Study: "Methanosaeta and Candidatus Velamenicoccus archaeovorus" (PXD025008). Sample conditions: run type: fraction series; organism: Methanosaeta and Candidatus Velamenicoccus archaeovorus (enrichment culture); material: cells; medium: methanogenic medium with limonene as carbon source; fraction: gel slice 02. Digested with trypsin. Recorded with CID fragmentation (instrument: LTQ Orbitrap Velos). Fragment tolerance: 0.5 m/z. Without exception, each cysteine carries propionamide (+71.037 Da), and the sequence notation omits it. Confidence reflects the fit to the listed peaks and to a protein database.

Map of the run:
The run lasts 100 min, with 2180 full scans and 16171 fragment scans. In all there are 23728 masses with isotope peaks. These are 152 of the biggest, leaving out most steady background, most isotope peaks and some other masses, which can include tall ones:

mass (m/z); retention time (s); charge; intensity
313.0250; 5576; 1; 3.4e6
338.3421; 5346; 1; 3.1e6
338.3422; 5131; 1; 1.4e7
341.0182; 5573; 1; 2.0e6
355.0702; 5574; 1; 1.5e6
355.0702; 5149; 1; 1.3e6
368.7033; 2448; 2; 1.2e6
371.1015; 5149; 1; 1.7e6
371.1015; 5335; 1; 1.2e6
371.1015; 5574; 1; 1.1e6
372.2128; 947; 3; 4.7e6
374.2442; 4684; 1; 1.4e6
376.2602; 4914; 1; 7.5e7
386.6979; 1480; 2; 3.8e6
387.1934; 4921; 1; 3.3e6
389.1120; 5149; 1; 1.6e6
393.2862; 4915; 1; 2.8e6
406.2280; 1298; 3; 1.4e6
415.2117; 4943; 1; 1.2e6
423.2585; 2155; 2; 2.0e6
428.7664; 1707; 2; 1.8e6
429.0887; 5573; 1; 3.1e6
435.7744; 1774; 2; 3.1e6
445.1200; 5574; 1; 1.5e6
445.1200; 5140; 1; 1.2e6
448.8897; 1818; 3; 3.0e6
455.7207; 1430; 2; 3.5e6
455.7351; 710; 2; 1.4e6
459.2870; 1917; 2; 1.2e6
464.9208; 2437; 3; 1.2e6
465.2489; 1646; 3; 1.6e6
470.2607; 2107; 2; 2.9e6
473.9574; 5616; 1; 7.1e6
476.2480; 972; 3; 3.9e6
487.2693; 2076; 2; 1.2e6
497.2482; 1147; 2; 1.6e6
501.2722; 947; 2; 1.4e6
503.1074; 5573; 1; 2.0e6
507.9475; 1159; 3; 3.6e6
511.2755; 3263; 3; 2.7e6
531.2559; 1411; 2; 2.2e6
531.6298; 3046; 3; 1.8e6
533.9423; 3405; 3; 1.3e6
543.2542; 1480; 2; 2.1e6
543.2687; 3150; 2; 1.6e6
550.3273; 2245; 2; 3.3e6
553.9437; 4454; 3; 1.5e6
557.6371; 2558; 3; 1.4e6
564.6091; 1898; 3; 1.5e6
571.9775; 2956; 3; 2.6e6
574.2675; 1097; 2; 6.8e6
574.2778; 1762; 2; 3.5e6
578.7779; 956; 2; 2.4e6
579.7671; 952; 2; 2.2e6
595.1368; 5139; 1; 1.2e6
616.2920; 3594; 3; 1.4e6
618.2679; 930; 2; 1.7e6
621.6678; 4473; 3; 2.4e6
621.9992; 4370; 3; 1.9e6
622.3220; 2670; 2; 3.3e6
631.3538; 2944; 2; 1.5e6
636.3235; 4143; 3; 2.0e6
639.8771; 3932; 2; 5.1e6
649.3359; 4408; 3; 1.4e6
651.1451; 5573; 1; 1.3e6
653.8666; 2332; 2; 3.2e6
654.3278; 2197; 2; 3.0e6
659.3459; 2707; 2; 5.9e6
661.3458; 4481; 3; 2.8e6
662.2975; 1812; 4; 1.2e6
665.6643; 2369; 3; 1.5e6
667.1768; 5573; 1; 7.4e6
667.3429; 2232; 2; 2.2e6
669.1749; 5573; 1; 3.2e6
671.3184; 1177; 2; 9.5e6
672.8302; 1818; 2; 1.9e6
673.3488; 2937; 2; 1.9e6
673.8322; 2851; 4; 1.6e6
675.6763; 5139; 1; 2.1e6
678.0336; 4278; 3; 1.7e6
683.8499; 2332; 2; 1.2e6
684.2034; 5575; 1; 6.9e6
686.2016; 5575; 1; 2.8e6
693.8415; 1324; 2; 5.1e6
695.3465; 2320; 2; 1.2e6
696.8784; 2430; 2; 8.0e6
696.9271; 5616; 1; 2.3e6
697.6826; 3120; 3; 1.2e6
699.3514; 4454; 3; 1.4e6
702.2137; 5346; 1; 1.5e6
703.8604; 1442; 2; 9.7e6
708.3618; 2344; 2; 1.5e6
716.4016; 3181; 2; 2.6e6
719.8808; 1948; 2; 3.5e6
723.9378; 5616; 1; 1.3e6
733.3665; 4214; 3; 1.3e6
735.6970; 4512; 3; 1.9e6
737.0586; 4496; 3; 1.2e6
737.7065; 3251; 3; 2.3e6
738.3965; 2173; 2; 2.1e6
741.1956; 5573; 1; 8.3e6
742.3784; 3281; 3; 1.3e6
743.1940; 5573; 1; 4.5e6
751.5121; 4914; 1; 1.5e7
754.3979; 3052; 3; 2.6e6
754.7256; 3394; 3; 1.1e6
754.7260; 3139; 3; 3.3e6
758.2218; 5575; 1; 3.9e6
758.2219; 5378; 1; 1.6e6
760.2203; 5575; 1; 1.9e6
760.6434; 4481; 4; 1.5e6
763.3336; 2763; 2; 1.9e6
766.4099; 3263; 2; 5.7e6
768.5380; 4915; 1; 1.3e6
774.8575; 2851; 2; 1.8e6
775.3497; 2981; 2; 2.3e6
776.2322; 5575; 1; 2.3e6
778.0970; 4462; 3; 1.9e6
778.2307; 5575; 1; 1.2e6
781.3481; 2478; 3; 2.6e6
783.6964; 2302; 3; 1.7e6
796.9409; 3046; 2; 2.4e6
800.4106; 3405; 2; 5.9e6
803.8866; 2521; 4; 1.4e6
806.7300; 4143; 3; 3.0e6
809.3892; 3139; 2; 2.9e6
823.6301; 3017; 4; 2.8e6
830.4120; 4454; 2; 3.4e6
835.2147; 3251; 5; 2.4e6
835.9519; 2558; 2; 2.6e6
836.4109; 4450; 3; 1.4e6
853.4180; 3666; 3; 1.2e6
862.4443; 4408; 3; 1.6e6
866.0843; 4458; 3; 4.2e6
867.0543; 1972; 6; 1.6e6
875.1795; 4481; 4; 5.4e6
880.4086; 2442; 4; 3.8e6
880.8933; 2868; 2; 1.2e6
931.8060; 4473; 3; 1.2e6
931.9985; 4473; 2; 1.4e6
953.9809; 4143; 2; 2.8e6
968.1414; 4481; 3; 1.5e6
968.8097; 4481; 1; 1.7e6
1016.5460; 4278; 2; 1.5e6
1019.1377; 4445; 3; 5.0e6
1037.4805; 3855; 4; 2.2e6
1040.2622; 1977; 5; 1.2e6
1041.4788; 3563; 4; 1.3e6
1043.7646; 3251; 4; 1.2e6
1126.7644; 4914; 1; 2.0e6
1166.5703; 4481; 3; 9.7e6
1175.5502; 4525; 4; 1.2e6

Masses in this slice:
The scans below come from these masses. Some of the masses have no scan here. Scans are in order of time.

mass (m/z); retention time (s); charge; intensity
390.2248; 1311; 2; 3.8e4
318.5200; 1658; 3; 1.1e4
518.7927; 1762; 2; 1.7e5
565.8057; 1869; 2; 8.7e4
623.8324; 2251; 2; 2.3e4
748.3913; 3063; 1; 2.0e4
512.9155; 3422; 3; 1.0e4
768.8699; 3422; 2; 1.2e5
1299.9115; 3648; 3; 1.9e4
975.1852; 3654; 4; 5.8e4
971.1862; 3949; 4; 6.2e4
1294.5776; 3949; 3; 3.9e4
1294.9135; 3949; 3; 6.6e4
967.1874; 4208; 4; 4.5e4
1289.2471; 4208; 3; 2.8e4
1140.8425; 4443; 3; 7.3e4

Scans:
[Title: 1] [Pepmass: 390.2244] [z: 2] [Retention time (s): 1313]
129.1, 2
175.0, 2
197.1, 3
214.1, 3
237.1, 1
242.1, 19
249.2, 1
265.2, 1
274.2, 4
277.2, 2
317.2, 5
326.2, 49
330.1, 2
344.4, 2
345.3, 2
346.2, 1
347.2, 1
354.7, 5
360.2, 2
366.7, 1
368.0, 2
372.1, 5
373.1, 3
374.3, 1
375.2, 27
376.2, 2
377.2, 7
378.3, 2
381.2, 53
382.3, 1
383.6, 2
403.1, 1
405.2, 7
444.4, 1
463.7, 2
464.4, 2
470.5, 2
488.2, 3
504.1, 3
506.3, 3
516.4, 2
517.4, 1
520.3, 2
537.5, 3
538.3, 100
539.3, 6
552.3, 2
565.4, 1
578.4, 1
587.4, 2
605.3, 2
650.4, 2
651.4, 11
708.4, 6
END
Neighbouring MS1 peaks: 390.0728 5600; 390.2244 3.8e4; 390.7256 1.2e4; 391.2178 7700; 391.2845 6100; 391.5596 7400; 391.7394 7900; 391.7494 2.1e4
Assignments: y1 +R 175.0; y2 +V 274.2; y3 +T 375.2; y4 +Y 538.3; y5 +I 651.4; y5(2+) 326.2; y6 +G 708.4; y6(2+) 354.7; b3 +AGI 242.1; b4 +Y 405.2; b5 +T 506.3; b5-18 488.2; a3 214.1; a4 377.2; precursor-18(2+) 381.2; y3 M+1 376.2; y4 M+1 539.3
Top candidate: AGIYTVR
Confidence: 0.99

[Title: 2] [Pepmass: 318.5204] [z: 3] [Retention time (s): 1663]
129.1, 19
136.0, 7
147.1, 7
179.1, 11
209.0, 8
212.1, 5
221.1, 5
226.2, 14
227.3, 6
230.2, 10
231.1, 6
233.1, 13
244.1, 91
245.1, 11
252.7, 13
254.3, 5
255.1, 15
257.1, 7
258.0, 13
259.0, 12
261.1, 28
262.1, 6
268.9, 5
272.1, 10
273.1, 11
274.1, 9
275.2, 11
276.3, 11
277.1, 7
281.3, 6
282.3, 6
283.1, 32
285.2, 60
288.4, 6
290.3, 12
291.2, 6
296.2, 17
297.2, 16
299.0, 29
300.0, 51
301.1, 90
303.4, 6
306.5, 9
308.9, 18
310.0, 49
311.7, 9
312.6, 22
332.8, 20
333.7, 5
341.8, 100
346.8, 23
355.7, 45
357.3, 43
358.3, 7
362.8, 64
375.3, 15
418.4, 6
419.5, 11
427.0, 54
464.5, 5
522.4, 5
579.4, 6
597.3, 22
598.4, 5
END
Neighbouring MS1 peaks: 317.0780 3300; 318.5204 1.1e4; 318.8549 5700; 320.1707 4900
Assignments: y1 +K 147.1; y2 +P 244.1; y3 +L 357.3; y4(2+) +F 252.7; y5(2+) +G 281.3; y6(2+) +Y 362.8; y7(2+) +K 427.0; y7(3+) 285.2; b2 +TK 230.2; b5 +YGF 597.3; b5(2+) 299.0; b6(2+) +L 355.7; y1-18 129.1; b3-18 375.3; precursor-18(3+) 312.6; Imm-Y 136.0; y3 M+1 358.3; b5 M+1 598.4
Top candidate: TKYGFLPK
Confidence: 0.99

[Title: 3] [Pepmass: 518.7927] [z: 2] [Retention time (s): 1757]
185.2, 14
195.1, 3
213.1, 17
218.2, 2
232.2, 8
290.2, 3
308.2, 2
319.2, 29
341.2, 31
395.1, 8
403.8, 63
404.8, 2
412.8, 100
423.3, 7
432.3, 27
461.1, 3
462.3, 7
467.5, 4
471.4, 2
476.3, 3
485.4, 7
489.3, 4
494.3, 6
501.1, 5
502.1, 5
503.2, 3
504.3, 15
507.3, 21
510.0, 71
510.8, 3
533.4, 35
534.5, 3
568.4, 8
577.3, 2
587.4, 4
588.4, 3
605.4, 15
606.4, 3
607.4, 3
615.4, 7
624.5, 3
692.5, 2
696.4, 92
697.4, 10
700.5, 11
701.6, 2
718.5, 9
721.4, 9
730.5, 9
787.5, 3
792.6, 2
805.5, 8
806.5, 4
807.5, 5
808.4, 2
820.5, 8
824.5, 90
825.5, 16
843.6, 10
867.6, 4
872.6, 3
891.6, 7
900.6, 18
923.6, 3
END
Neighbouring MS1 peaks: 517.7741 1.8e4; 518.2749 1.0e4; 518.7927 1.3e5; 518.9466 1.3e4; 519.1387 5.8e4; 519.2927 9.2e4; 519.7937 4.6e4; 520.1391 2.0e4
Assignments: y2 +GR 232.2; y3 +S 319.2; y4 +I 432.3; y5 +T 533.4; y6 +Y 696.4; y7 +Q 824.5; y7(2+) 412.8; y8 +V 923.6; y8(2+) 462.3; b2 +LV 213.1; b3 +Q 341.2; b4 +Y 504.3; b5 +T 605.4; b6 +I 718.5; b7 +S 805.5; y7-17 807.5; y7-18(2+) 403.8; b2-18 195.1; b5-18 587.4; b6-18 700.5; b7-18 787.5; a2 185.2; a4 476.3; precursor-18(2+) 510.0; y5 M+1 534.5; b5 M+1 606.4; y6 M+1 697.4; b6-18 M+1 701.6; y7-17 M+1 808.4; y7 M+1 825.5
Top candidate: LVQYTISGR
Confidence: 0.99

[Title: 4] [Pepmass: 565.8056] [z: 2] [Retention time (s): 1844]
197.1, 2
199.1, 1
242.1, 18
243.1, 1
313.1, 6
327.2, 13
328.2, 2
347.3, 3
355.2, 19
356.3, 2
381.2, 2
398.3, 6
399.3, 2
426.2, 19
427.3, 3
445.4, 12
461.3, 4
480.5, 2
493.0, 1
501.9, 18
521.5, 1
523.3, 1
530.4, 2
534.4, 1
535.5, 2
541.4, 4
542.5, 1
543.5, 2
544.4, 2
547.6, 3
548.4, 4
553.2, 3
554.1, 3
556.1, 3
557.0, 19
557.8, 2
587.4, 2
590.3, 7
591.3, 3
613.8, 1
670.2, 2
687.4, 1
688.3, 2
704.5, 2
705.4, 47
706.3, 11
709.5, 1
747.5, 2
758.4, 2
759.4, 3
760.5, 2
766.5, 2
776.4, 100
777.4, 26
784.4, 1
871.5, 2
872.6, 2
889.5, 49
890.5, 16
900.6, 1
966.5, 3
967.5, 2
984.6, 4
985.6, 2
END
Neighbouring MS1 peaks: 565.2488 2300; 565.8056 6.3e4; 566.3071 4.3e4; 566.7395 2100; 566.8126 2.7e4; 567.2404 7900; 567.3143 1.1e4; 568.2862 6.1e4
Assignments: y3 +SIK 347.3; y4 +N 461.3; y5 +E 590.3; y6 +D 705.4; y7 +A 776.4; y8 +I 889.5; y8(2+) 445.4; y9(2+) +I 501.9; y10(2+) +G 530.4; b3 +AGI 242.1; b4 +I 355.2; b5 +A 426.2; b6 +D 541.4; b7 +E 670.2; y7-17 759.4; b10-18 966.5; a4 327.2; a5 398.3; precursor-18(2+) 557.0; b4 M+1 356.3; b5 M+1 427.3; b6 M+1 542.5; y5 M+1 591.3; y6 M+1 706.3; y7-17 M+1 760.5; y7 M+1 777.4; y8 M+1 890.5
Top candidate: AGIIADENSIK
Confidence: 0.99

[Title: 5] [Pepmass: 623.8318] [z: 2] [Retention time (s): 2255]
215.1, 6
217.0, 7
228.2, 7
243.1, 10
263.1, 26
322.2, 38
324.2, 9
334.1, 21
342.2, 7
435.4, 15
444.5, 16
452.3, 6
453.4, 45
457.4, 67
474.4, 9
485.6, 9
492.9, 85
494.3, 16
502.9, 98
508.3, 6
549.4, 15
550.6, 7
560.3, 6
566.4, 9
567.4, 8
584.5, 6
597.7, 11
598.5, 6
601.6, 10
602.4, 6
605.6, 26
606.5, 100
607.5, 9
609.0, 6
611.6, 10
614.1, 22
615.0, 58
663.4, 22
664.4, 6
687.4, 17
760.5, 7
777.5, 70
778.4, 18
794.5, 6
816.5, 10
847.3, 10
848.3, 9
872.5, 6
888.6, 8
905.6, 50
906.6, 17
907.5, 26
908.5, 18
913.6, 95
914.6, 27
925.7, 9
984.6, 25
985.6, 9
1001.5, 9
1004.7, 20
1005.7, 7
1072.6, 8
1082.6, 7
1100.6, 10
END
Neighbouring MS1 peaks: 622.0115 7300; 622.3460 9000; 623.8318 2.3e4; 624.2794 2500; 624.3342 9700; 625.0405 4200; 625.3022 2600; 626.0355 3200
Assignments: y2 +FR 322.2; y3 +I 435.4; y4 +N 549.4; y5 +N 663.4; y6 +N 777.5; y7 +Q 905.6; y8 +V 1004.7; y8(2+) 502.9; b2 +EI 243.1; b3 +V 342.2; b5 +QN 584.5; b9 1072.6; y6-17 760.5; y9-17 1100.6; b3-18 324.2; b4-18 452.3; b5-18 566.4; b7-18 794.5; b8-18 907.5; a2 215.1; y7(2+) or b4-17 453.4; precursor-18(2+) 615.0; y5 M+1 664.4; y6 M+1 778.4; y7 M+1 906.6; y8 M+1 1005.7
Top candidate: EIVQNNNIFR
Confidence: 0.99

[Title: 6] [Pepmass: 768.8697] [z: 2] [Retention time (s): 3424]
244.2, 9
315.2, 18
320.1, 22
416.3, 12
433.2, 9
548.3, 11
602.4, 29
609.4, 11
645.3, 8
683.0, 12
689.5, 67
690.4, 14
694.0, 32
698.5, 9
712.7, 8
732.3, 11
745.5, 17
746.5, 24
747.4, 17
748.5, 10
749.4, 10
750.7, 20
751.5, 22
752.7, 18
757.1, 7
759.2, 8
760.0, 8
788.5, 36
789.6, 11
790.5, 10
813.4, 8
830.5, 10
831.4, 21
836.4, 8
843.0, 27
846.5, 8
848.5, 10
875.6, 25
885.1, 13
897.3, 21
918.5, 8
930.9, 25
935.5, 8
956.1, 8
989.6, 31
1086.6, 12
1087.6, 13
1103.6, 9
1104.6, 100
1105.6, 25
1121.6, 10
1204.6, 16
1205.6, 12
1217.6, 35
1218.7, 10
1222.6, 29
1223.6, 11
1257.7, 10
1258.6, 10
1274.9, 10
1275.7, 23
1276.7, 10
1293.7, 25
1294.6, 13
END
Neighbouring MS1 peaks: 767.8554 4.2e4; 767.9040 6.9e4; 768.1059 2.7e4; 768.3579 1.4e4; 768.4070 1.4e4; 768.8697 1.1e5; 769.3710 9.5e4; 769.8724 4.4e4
Assignments: y2 +PK 244.2; y3 +A 315.2; y4 +T 416.3; y5 +W 602.4; y6 +S 689.5; y7 +V 788.5; y8 +S 875.6; y9 +N 989.6; y10 +D 1104.6; y11 +I 1217.6; y11(2+) 609.4; y12(2+) +F 683.0; b3 +DGF 320.1; b4 +I 433.2; b5 +D 548.3; b8 +NSV 848.5; b9 +S 935.5; b10 +W 1121.6; b11 +T 1222.6; b12 +A 1293.7; y10-18 1086.6; y10-17 1087.6; b6-17 645.3; b7-17 732.3; b8-18 830.5; b8-17 831.4; b9-17 918.5; b10-18 1103.6; b11-18 1204.6; b12-18 1275.7; y6 M+1 690.4; y7 M+1 789.6; y10 M+1 1105.6; y11 M+1 1218.7; b11 M+1 1223.6; b12 M+1 1294.6
Top candidate: DGFIDNSVSWTAPK
Confidence: 0.99

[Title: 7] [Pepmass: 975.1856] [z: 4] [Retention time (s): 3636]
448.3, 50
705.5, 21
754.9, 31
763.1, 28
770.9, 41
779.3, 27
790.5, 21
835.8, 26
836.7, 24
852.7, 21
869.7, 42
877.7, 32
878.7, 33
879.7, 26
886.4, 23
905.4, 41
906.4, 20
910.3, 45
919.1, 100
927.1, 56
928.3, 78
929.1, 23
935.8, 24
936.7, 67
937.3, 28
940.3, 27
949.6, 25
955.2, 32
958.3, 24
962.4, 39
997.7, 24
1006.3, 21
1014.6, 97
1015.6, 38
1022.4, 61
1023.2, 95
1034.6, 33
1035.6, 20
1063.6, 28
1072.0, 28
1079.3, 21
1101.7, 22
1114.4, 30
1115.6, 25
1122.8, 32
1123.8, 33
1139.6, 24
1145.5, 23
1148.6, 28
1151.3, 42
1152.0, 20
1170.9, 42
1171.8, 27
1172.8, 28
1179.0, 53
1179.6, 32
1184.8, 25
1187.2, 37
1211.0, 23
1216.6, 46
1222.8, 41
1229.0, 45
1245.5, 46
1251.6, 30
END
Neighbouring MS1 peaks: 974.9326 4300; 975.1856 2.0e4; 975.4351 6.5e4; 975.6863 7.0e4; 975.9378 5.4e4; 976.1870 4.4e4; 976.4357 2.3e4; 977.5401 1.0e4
Assignments: y4 448.3; y7 +NDI 790.5; y8 +D 905.4; y9 +E 1034.6; y10 +N 1148.6; y12(2+) +M[Oxidation]N 705.5; y18(2+) 1014.6; y21(2+) +QTV 1179.0; y32(3+) 1229.0; b14(2+) 835.8; b15(2+) +T 886.4; b18(2+) +VTA 1022.4; b21(2+) +DSI 1179.6; b22(2+) +M 1245.5; y8 M+1 906.4; y9 M+1 1035.6
Top candidate: DVSENTEYDKM[Oxidation]TIQTVTADSIMM[Oxidation]NNEDNDITLSK
Confidence: 0.60
Could also be: DVSENTEYDKM[Oxidation]TIQTVTADSIM[Oxidation]MNNEDNDITLSK (0.25)

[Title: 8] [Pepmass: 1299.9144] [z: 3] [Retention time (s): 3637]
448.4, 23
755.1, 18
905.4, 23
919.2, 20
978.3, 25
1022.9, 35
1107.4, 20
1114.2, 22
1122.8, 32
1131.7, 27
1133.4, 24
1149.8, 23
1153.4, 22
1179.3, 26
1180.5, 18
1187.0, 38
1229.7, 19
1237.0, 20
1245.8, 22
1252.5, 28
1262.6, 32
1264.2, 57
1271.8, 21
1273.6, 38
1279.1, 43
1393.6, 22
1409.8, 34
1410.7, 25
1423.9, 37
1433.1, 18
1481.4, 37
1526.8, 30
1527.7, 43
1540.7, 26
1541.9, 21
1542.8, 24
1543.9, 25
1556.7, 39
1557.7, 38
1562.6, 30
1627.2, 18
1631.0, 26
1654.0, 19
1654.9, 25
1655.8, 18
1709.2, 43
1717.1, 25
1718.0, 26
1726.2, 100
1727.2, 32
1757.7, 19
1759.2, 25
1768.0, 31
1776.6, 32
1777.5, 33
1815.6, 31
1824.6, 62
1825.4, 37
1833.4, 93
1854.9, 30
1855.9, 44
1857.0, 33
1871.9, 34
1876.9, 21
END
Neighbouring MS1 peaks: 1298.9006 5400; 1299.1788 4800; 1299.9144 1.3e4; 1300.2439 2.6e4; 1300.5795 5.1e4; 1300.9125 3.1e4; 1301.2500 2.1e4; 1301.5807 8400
Assignments: y4 448.4; y8 905.4; y11 +NNE 1262.6; y12 +M[Oxidation] 1409.8; y13 +M[Oxidation] 1556.7; y16 +DSI 1871.9; y18(2+) +TA 1022.9; y20(2+) +TV 1122.8; y21(2+) +Q 1187.0; y27(2+) 1562.6; y28(2+) +E 1627.2; b13 1526.8; b14 +Q 1654.9; b16 +TV 1854.9; b17(2+) +T 978.3; b25(2+) 1433.1; b30(2+) 1726.2; b31(2+) +T 1776.6; y12 M+1 1410.7; y13 M+1 1557.7; b14 M+1 1655.8
Top candidate: DVSENTEYDKMTIQTVTADSIM[Oxidation]M[Oxidation]NNEDNDITLSK
Confidence: 0.40
Could also be: DVSENTEYDKM[Oxidation]TIQTVTADSIM[Oxidation]MNNEDNDITLSK (0.25); DVSENTEYDKM[Oxidation]TIQTVTADSIMM[Oxidation]NNEDNDITLSK (0.25)

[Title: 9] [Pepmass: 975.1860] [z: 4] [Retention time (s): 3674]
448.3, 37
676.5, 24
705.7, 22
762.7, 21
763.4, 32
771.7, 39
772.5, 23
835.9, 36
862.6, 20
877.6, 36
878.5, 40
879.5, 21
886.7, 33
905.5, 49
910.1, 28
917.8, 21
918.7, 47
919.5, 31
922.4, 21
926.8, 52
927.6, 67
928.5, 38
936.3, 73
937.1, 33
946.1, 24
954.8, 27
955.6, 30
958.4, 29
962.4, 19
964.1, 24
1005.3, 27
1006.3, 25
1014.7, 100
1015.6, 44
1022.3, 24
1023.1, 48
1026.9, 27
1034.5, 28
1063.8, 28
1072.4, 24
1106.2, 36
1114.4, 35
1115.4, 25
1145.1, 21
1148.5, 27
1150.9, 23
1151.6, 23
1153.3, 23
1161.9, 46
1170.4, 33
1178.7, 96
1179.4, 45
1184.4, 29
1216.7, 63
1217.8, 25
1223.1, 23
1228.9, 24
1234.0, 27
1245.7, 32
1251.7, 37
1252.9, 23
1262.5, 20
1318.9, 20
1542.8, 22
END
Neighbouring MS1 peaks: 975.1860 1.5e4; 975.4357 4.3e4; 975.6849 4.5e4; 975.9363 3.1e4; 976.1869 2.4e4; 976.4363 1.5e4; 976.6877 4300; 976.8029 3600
Assignments: y4 448.3; y6 +DI 676.5; y8 +DN 905.5; y9 +E 1034.5; y10 +N 1148.5; y11 +N 1262.5; y17(2+) 964.1; y18(2+) +T 1014.7; y19(2+) +V 1063.8; y20(2+) +T 1114.4; y21(2+) +Q 1178.7; y32(3+) 1228.9; b13 1542.8; b13(2+) 771.7; b14(2+) +Q 835.9; b15(2+) +T 886.7; b16(2+) +V 936.3; b18(2+) +TA 1022.3; b21(2+) +DSI 1179.4; b23(2+) +M[Oxidation]M 1318.9
Top candidate: DVSENTEYDKM[Oxidation]TIQTVTADSIM[Oxidation]MNNEDNDITLSK
Confidence: 0.50
Could also be: DVSENTEYDKM[Oxidation]TIQTVTADSIMM[Oxidation]NNEDNDITLSK (0.40)

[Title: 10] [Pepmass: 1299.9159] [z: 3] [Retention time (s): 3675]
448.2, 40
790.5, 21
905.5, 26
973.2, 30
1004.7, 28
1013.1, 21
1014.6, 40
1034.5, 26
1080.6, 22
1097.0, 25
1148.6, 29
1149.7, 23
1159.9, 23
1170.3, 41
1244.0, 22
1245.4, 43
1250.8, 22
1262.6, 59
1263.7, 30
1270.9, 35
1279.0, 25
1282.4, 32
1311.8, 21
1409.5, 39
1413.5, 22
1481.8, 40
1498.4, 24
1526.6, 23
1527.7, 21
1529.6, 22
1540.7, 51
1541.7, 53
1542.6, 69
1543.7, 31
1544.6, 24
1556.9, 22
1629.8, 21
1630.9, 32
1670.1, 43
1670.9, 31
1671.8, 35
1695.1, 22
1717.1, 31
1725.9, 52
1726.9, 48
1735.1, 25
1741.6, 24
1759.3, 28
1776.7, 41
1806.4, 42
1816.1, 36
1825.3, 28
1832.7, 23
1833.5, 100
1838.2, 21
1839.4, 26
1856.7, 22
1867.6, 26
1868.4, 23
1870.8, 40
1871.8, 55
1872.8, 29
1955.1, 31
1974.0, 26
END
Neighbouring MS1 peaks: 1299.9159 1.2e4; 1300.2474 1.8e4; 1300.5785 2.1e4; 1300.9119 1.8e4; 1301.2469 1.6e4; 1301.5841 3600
Assignments: y4 448.2; y7 +NDI 790.5; y8 +D 905.5; y9 +E 1034.5; y10 +N 1148.6; y11 +N 1262.6; y12 +M[Oxidation] 1409.5; y13 +M 1540.7; y18(2+) 1014.6; b13 1542.6; b16 +QTV 1870.8; b22(2+) 1245.4; b30(2+) 1725.9; b31(2+) +T 1776.7; b32(2+) +L 1832.7; b18-18(2+) 1013.1; y10 M+1 1149.7; y11 M+1 1263.7; y13 M+1 1541.7; b13 M+1 1543.7; b16 M+1 1871.8
Top candidate: DVSENTEYDKM[Oxidation]TIQTVTADSIMM[Oxidation]NNEDNDITLSK
Confidence: 0.70
Could also be: DVSENTEYDKMTIQTVTADSIM[Oxidation]M[Oxidation]NNEDNDITLSK (0.10); DVSENTEYDKM[Oxidation]TIQTVTADSIM[Oxidation]MNNEDNDITLSK (0.05)

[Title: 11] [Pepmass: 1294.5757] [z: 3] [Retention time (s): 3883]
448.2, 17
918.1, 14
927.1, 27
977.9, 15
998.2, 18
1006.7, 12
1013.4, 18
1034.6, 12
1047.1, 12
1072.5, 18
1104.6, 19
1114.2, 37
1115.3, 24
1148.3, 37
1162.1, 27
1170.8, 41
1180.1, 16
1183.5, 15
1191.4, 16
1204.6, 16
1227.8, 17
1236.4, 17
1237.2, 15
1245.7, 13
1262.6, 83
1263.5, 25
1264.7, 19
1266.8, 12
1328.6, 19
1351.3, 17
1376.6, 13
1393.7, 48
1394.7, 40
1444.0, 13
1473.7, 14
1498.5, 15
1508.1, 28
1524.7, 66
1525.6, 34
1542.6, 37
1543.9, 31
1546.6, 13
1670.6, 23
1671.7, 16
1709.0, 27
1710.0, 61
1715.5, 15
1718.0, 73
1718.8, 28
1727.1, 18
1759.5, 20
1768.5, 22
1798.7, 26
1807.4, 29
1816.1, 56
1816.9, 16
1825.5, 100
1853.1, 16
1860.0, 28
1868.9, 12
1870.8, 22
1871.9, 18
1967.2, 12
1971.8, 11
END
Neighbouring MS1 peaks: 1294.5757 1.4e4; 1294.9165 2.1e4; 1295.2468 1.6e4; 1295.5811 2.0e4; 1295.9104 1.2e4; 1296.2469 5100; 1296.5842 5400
Assignments: y4 448.2; y9 1034.6; y10 +N 1148.3; y11 +N 1262.6; y12 +M 1393.7; y13 +M 1524.7; y18(2+) 1006.7; y21(2+) +QTV 1170.8; y24(2+) +M[Oxidation]TI 1351.3; b11 1328.6; b13 +TI 1542.6; b14 +Q 1670.6; b16 +TV 1870.8; b17 +T 1971.8; b27(2+) 1546.6; b30(2+) +NDI 1718.0; b31(2+) +T 1768.5; y12-17 1376.6; y19-18(2+) 1047.1; b20-18(2+) 1114.2; b30-18(2+) 1709.0; b31-18(2+) 1759.5; b17-17(2+) or b17-18(2+) 977.9; y11 M+1 1263.5; y12 M+1 1394.7; y13 M+1 1525.6; b14 M+1 1671.7; b16 M+1 1871.9
Top candidate: DVSENTEYDKM[Oxidation]TIQTVTADSIMMNNEDNDITLSK
Confidence: 0.90

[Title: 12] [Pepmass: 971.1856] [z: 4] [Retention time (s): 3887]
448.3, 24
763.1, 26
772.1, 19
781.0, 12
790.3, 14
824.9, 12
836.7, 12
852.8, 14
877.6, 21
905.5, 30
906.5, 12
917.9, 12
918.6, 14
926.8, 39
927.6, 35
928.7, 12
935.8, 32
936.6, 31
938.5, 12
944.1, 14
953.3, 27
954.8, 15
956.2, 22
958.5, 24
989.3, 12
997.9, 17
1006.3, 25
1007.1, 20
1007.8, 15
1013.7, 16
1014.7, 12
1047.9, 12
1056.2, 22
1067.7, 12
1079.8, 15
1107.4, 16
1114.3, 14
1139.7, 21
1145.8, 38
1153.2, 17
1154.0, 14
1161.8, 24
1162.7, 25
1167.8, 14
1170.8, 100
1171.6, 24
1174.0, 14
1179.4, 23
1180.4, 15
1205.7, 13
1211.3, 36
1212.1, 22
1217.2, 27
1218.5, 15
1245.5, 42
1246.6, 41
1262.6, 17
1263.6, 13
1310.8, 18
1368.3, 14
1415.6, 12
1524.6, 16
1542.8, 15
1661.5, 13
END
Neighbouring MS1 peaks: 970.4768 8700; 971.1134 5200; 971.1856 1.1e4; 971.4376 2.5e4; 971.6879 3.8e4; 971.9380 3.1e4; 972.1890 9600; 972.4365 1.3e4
The same neutral mass as scan 11, in a different charge state and at about the same time. Shared peaks include that scan's b13, y4, y11, y13 and y21(2+).
Assignments: y4 448.3; y7 +NDI 790.3; y8 +D 905.5; y11 +NNE 1262.6; y13 +MM 1524.6; y17(2+) 956.2; y19(2+) +VT 1056.2; y21(2+) +QT 1170.8; y25(3+) 944.1; b8 938.5; b13 1542.8; b13(2+) 772.1; b16(2+) +QTV 935.8; b21(2+) 1179.4; b22(2+) +M 1245.5; b23(2+) +M 1310.8; b29(2+) 1661.5; y13(2+) or b13-18(2+) 763.1; b19(2+) or y28(3+) 1079.8; y25(2+) or b25-18(2+) 1415.6; y8 M+1 906.5; y11 M+1 1263.6
Top candidate: DVSENTEYDKM[Oxidation]TIQTVTADSIMMNNEDNDITLSK
Confidence: 0.80
Could also be: DVSENTEYDKMTIQTVTADSIMM[Oxidation]NNEDNDITLSK (0.05); anything else (0.15)

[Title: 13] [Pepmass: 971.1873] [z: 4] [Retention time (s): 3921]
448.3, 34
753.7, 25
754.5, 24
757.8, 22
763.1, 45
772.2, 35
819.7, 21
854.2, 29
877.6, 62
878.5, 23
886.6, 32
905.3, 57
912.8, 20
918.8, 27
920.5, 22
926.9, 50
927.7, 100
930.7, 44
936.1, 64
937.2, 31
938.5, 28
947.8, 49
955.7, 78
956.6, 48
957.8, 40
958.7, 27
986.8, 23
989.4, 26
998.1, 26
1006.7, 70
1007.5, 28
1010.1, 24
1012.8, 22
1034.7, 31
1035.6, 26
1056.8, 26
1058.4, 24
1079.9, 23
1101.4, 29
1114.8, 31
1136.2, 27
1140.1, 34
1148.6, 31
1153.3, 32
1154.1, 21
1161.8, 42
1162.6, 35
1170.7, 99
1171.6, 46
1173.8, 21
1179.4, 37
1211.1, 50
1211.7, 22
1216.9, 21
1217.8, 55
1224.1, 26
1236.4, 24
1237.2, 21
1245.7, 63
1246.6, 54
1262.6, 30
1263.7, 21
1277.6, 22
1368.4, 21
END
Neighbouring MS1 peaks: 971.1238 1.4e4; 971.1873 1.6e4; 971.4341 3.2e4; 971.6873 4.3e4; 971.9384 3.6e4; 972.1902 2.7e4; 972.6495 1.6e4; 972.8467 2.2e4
Same neutral mass as scan 11, in a different charge state. Shared peaks include that scan's y4, y9, y10, y11, y18(2+) and y21(2+).
Assignments: y4 448.3; y8 905.3; y9 +E 1034.7; y10 +N 1148.6; y11 +N 1262.6; y14(2+) +IMM 819.7; y18(2+) 1006.7; y21(2+) +QTV 1170.7; y23(2+) +TI 1277.6; b8 938.5; b13(2+) 772.2; b15(2+) +QT 886.6; b16(2+) +V 936.1; b17(2+) +T 986.8; b21(2+) 1179.4; y16(2+) or b8-18 920.5; b19(2+) or y28(3+) 1079.9; y9 M+1 1035.6; y11 M+1 1263.7
Top candidate: DVSENTEYDKM[Oxidation]TIQTVTADSIMMNNEDNDITLSK
Confidence: 0.85
Could also be: anything else (0.15)

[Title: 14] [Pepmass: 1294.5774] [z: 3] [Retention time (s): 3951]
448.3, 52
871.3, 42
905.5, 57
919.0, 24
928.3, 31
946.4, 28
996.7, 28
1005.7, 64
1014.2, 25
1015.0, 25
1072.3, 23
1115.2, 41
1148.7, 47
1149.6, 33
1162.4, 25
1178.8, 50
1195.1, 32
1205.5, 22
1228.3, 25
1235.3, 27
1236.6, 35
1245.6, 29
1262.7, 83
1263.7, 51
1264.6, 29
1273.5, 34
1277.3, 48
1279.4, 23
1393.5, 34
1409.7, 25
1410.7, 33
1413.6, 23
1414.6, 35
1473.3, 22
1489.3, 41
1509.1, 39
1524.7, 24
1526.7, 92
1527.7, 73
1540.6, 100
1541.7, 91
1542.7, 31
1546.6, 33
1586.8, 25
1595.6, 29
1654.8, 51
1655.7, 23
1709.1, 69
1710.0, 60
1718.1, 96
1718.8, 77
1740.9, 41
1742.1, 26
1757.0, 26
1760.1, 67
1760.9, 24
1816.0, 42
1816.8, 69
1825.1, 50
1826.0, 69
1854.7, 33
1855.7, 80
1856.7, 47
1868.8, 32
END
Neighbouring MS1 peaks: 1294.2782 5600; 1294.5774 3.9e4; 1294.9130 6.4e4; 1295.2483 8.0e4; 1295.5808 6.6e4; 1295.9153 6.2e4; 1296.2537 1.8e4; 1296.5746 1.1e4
Same precursor as scan 11. A modification may sit on another residue here, which would move the fragments between the two sites. Recurring here: scan 11's b27(2+), b30(2+), y4, y10 and y11.
Assignments: y4 448.3; y8 905.5; y10 +NE 1148.7; y11 +N 1262.7; y12 +M[Oxidation] 1409.7; y13 +M 1540.6; y15 +SI 1740.9; y21(2+) 1178.8; y22(2+) +I 1235.3; b12 1413.6; b13 +I 1526.7; b14 +Q 1654.8; b18(2+) 1014.2; b20(2+) +DS 1115.2; b26(2+) 1489.3; b27(2+) +D 1546.6; b30(2+) +NDI 1718.1; b32(2+) +TL 1825.1; y11-17 1245.6; b16-18(2+) 919.0; b22-18(2+) 1228.3; b32-18(2+) 1816.0; y10 M+1 1149.6; y11 M+1 1263.7; b13 M+1 1527.7; y13 M+1 1541.7; b14 M+1 1655.7; y15 M+1 1742.1
Top candidate: DVSENTEYDKMTIQTVTADSIMM[Oxidation]NNEDNDITLSK
Confidence: 0.55
Could also be: DVSENTEYDKMTIQTVTADSIM[Oxidation]MNNEDNDITLSK (0.30)

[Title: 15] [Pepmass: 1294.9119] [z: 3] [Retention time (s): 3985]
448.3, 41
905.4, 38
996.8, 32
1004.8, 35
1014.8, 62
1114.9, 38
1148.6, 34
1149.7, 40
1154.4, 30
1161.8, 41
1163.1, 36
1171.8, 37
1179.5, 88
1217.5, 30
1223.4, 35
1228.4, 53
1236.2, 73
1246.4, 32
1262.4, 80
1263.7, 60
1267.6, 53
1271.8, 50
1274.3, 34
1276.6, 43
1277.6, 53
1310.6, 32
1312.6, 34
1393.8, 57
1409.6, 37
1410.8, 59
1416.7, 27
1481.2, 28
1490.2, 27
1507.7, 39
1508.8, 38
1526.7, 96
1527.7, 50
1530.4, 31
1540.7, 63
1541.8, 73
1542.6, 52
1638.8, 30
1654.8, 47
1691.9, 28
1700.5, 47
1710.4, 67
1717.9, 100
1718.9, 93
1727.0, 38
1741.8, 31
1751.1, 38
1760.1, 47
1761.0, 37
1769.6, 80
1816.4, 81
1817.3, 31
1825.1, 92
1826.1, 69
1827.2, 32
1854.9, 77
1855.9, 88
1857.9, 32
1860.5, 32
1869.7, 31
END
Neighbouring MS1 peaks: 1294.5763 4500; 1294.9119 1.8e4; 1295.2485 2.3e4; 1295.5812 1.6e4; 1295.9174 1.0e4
Assignments: y4 448.3; y8 905.4; y10 +NE 1148.6; y12 +M[Oxidation]N 1409.6; y13 +M 1540.7; y18(2+) 1014.8; y32(3+) 1223.4; b11 1312.6; b13 +TI 1526.7; b14 +Q 1654.8; b16 +TV 1854.9; b21(2+) 1171.8; b23(2+) +MM[Oxidation] 1310.6; b30(2+) 1717.9; b32(2+) +TL 1825.1; y20(2+) or b20(2+) 1114.9; y32-18(3+) or y32-17(3+) 1217.5; b13 M+1 1527.7; y13 M+1 1541.8
Top candidate: DVSENTEYDKMTIQTVTADSIMM[Oxidation]NNEDNDITLSK isolated at M+1
Confidence: 0.60
Could also be: DVSENTEYDKMTIQTVTADSIMM[Oxidation]N[Deamidated]NEDNDITLSK (0.15); DVSENTEYDKMTIQTVTADSIMM[Oxidation]NN[Deamidated]EDNDITLSK (0.05); anything else (0.20)

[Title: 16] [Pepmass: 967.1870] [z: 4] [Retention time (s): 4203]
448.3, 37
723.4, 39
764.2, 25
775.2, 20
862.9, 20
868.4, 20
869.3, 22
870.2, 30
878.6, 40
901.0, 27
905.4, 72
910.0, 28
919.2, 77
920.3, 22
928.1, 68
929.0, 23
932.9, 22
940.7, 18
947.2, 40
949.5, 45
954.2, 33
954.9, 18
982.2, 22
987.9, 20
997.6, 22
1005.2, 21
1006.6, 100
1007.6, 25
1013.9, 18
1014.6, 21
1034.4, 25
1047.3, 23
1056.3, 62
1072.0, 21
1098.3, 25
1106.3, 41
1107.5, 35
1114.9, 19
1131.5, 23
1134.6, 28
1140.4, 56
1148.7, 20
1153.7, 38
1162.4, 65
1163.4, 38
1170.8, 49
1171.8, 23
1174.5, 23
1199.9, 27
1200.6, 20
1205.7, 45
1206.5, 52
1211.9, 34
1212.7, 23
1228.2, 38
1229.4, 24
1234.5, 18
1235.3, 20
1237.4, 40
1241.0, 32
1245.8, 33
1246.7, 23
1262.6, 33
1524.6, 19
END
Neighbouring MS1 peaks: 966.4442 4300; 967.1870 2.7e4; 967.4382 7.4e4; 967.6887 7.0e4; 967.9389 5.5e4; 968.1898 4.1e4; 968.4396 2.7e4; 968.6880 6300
Compared with scan 11, the neutral mass is about 15.99 Da lighter. The peaks in common include scan 11's y4, y9, y10, y11, y13, y18(2+) and y21(2+).
Assignments: y4 448.3; y8 905.4; y9 +E 1034.4; y10 +N 1148.7; y11 +N 1262.6; y13 +MM 1524.6; y15(2+) +SI 862.9; y18(2+) +TAD 1006.6; y19(2+) +V 1056.3; y21(2+) +QT 1170.8; b7 775.2; b13(2+) 764.2; b15(2+) +QT 878.6; b16(2+) +V 928.1; b18(2+) +TA 1013.9; b19(2+) +D 1072.0; b20(2+) +S 1114.9; b22(2+) +IM 1237.4; y10-17 1131.5; y18-18(2+) 997.6; b18-18(2+) 1005.2; b22-18(2+) 1228.2; y20(2+) or b20-18(2+) 1106.3
Top candidate: DVSENTEYDKMTIQTVTADSIMMNNEDNDITLSK
Confidence: 0.90

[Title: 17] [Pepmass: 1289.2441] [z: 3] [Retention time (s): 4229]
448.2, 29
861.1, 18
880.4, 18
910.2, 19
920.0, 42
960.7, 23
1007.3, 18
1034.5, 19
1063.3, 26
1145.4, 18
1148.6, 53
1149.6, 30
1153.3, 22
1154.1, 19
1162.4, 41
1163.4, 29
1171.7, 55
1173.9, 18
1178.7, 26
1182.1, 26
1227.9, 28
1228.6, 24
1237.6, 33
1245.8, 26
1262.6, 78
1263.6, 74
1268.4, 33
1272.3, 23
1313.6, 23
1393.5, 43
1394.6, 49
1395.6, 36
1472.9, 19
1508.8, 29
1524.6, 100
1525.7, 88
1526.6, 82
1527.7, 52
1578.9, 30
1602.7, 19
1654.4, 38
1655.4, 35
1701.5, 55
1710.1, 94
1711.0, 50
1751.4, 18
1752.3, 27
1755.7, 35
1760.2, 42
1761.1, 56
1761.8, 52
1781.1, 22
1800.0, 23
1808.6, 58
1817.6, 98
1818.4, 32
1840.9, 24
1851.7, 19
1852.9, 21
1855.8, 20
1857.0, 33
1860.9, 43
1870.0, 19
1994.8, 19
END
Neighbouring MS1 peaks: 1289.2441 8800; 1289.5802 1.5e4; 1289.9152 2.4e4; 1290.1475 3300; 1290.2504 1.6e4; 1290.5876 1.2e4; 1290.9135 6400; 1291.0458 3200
The same neutral mass as scan 16, in a different charge state and at about the same time. Shared peaks include scan 16's y4, y9, y10, y11 and y13.
Assignments: y4 448.2; y9 1034.5; y10 +N 1148.6; y11 +N 1262.6; y12 +M 1393.5; y13 +M 1524.6; b15 1755.7; b21(2+) 1171.7; b30(2+) 1710.1; b31(2+) +T 1760.2; b22-18(2+) 1227.9; b31-18(2+) 1751.4; b33-17(2+) or b33-18(2+) 1851.7; y10 M+1 1149.6; y11 M+1 1263.6; y13 M+1 1525.7
Top candidate: DVSENTEYDKMTIQTVTADSIMMNNEDNDITLSK
Confidence: 0.90

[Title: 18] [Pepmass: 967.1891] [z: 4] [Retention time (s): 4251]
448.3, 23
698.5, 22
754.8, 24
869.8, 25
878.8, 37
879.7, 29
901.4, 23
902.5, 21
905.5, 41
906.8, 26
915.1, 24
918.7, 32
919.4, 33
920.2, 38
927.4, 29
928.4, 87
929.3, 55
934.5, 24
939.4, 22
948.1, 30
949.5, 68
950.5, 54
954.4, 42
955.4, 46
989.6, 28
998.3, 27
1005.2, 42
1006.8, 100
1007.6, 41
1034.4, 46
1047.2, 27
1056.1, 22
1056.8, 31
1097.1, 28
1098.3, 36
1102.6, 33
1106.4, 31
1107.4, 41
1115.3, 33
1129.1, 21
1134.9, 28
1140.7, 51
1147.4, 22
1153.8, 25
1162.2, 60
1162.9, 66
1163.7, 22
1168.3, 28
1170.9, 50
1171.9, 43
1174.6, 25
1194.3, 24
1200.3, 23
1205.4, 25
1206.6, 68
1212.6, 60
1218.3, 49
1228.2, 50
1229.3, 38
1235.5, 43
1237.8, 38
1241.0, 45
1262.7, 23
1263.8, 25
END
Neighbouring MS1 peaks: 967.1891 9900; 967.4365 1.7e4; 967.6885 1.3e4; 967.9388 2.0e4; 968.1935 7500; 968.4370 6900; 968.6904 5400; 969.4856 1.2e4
The same precursor as scan 16. Recurring here: that scan's b20(2+), y4, y8, y9, y11, y18(2+), y19(2+) and y21(2+).
Assignments: y4 448.3; y8 905.5; y9 +E 1034.4; y11 +NN 1262.7; y18(2+) 1006.8; y19(2+) +V 1056.1; y20(2+) +T 1106.4; y21(2+) +Q 1170.9; b20(2+) 1115.3; y19-18(2+) 1047.2
Top candidate: DVSENTEYDKMTIQTVTADSIMMNNEDNDITLSK
Confidence: 0.90

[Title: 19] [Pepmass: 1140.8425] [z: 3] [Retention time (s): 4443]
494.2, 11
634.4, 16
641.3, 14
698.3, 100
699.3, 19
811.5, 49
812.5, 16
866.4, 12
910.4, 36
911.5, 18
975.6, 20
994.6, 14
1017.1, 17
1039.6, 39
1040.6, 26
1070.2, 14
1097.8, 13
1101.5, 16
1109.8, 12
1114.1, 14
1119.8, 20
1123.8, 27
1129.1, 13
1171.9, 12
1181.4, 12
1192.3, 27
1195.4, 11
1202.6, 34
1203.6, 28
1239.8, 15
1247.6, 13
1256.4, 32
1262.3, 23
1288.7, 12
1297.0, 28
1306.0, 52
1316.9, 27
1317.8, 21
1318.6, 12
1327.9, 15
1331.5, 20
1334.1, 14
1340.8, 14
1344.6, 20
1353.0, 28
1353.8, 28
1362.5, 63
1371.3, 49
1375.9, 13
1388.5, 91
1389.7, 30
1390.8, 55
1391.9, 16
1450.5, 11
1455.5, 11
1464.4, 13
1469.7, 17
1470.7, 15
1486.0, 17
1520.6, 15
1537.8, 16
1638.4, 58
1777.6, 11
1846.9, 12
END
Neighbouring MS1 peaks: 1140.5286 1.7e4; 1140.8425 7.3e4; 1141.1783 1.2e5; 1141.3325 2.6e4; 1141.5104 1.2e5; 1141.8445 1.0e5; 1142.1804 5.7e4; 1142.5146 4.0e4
Assignments: y4 494.2; y5 +F 641.3; y6 +G 698.3; y7 +I 811.5; y8 +V 910.4; y9 +E 1039.6; y10 +Y 1202.6; y11 +E 1331.5; y12 +G 1388.5; y19(2+) 1171.9; y23(2+) 1371.3; y25(2+) +TK 1486.0; b12 1340.8; b13 +E 1469.7; b15(2+) +FD 866.4; b16 +D 1846.9; b17(2+) +W 1017.1; b21(2+) 1256.4; b22(2+) +V 1306.0; b24(2+) +IG 1390.8; b25(2+) +F 1464.4; b26(2+) +M[Oxidation] 1537.8; b22-17(2+) or b22-18(2+) 1297.0; y6 M+1 699.3; y7 M+1 812.5; y8 M+1 911.5; y9 M+1 1040.6; y10 M+1 1203.6; b13 M+1 1470.7
Top candidate: ISYSTKPEATDFEFDDWGEYEVIGFM[Oxidation]AEK
Confidence: 0.99

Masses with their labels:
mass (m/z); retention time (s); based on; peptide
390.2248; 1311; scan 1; AGIYTVR
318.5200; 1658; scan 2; TKYGFLPK
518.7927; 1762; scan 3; LVQYTISGR
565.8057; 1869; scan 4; AGIIADENSIK
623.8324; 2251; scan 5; EIVQNNNIFR
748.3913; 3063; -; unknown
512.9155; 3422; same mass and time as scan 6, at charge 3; DGFIDNSVSWTAPK
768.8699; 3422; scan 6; DGFIDNSVSWTAPK
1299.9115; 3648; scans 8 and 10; DVSENTEYDKM[Oxidation]TIQTVTADSIMM[Oxidation]NNEDNDITLSK (site uncertain)
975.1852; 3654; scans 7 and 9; DVSENTEYDKM[Oxidation]TIQTVTADSIMM[Oxidation]NNEDNDITLSK (site uncertain)
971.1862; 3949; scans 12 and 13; DVSENTEYDKM[Oxidation]TIQTVTADSIMMNNEDNDITLSK
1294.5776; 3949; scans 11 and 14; DVSENTEYDKM[Oxidation]TIQTVTADSIMMNNEDNDITLSK
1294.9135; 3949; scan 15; DVSENTEYDKMTIQTVTADSIMM[Oxidation]NNEDNDITLSK isolated at M+1 (modification uncertain)
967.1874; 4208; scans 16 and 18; DVSENTEYDKMTIQTVTADSIMMNNEDNDITLSK
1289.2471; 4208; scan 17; DVSENTEYDKMTIQTVTADSIMMNNEDNDITLSK
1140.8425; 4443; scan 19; ISYSTKPEATDFEFDDWGEYEVIGFM[Oxidation]AEK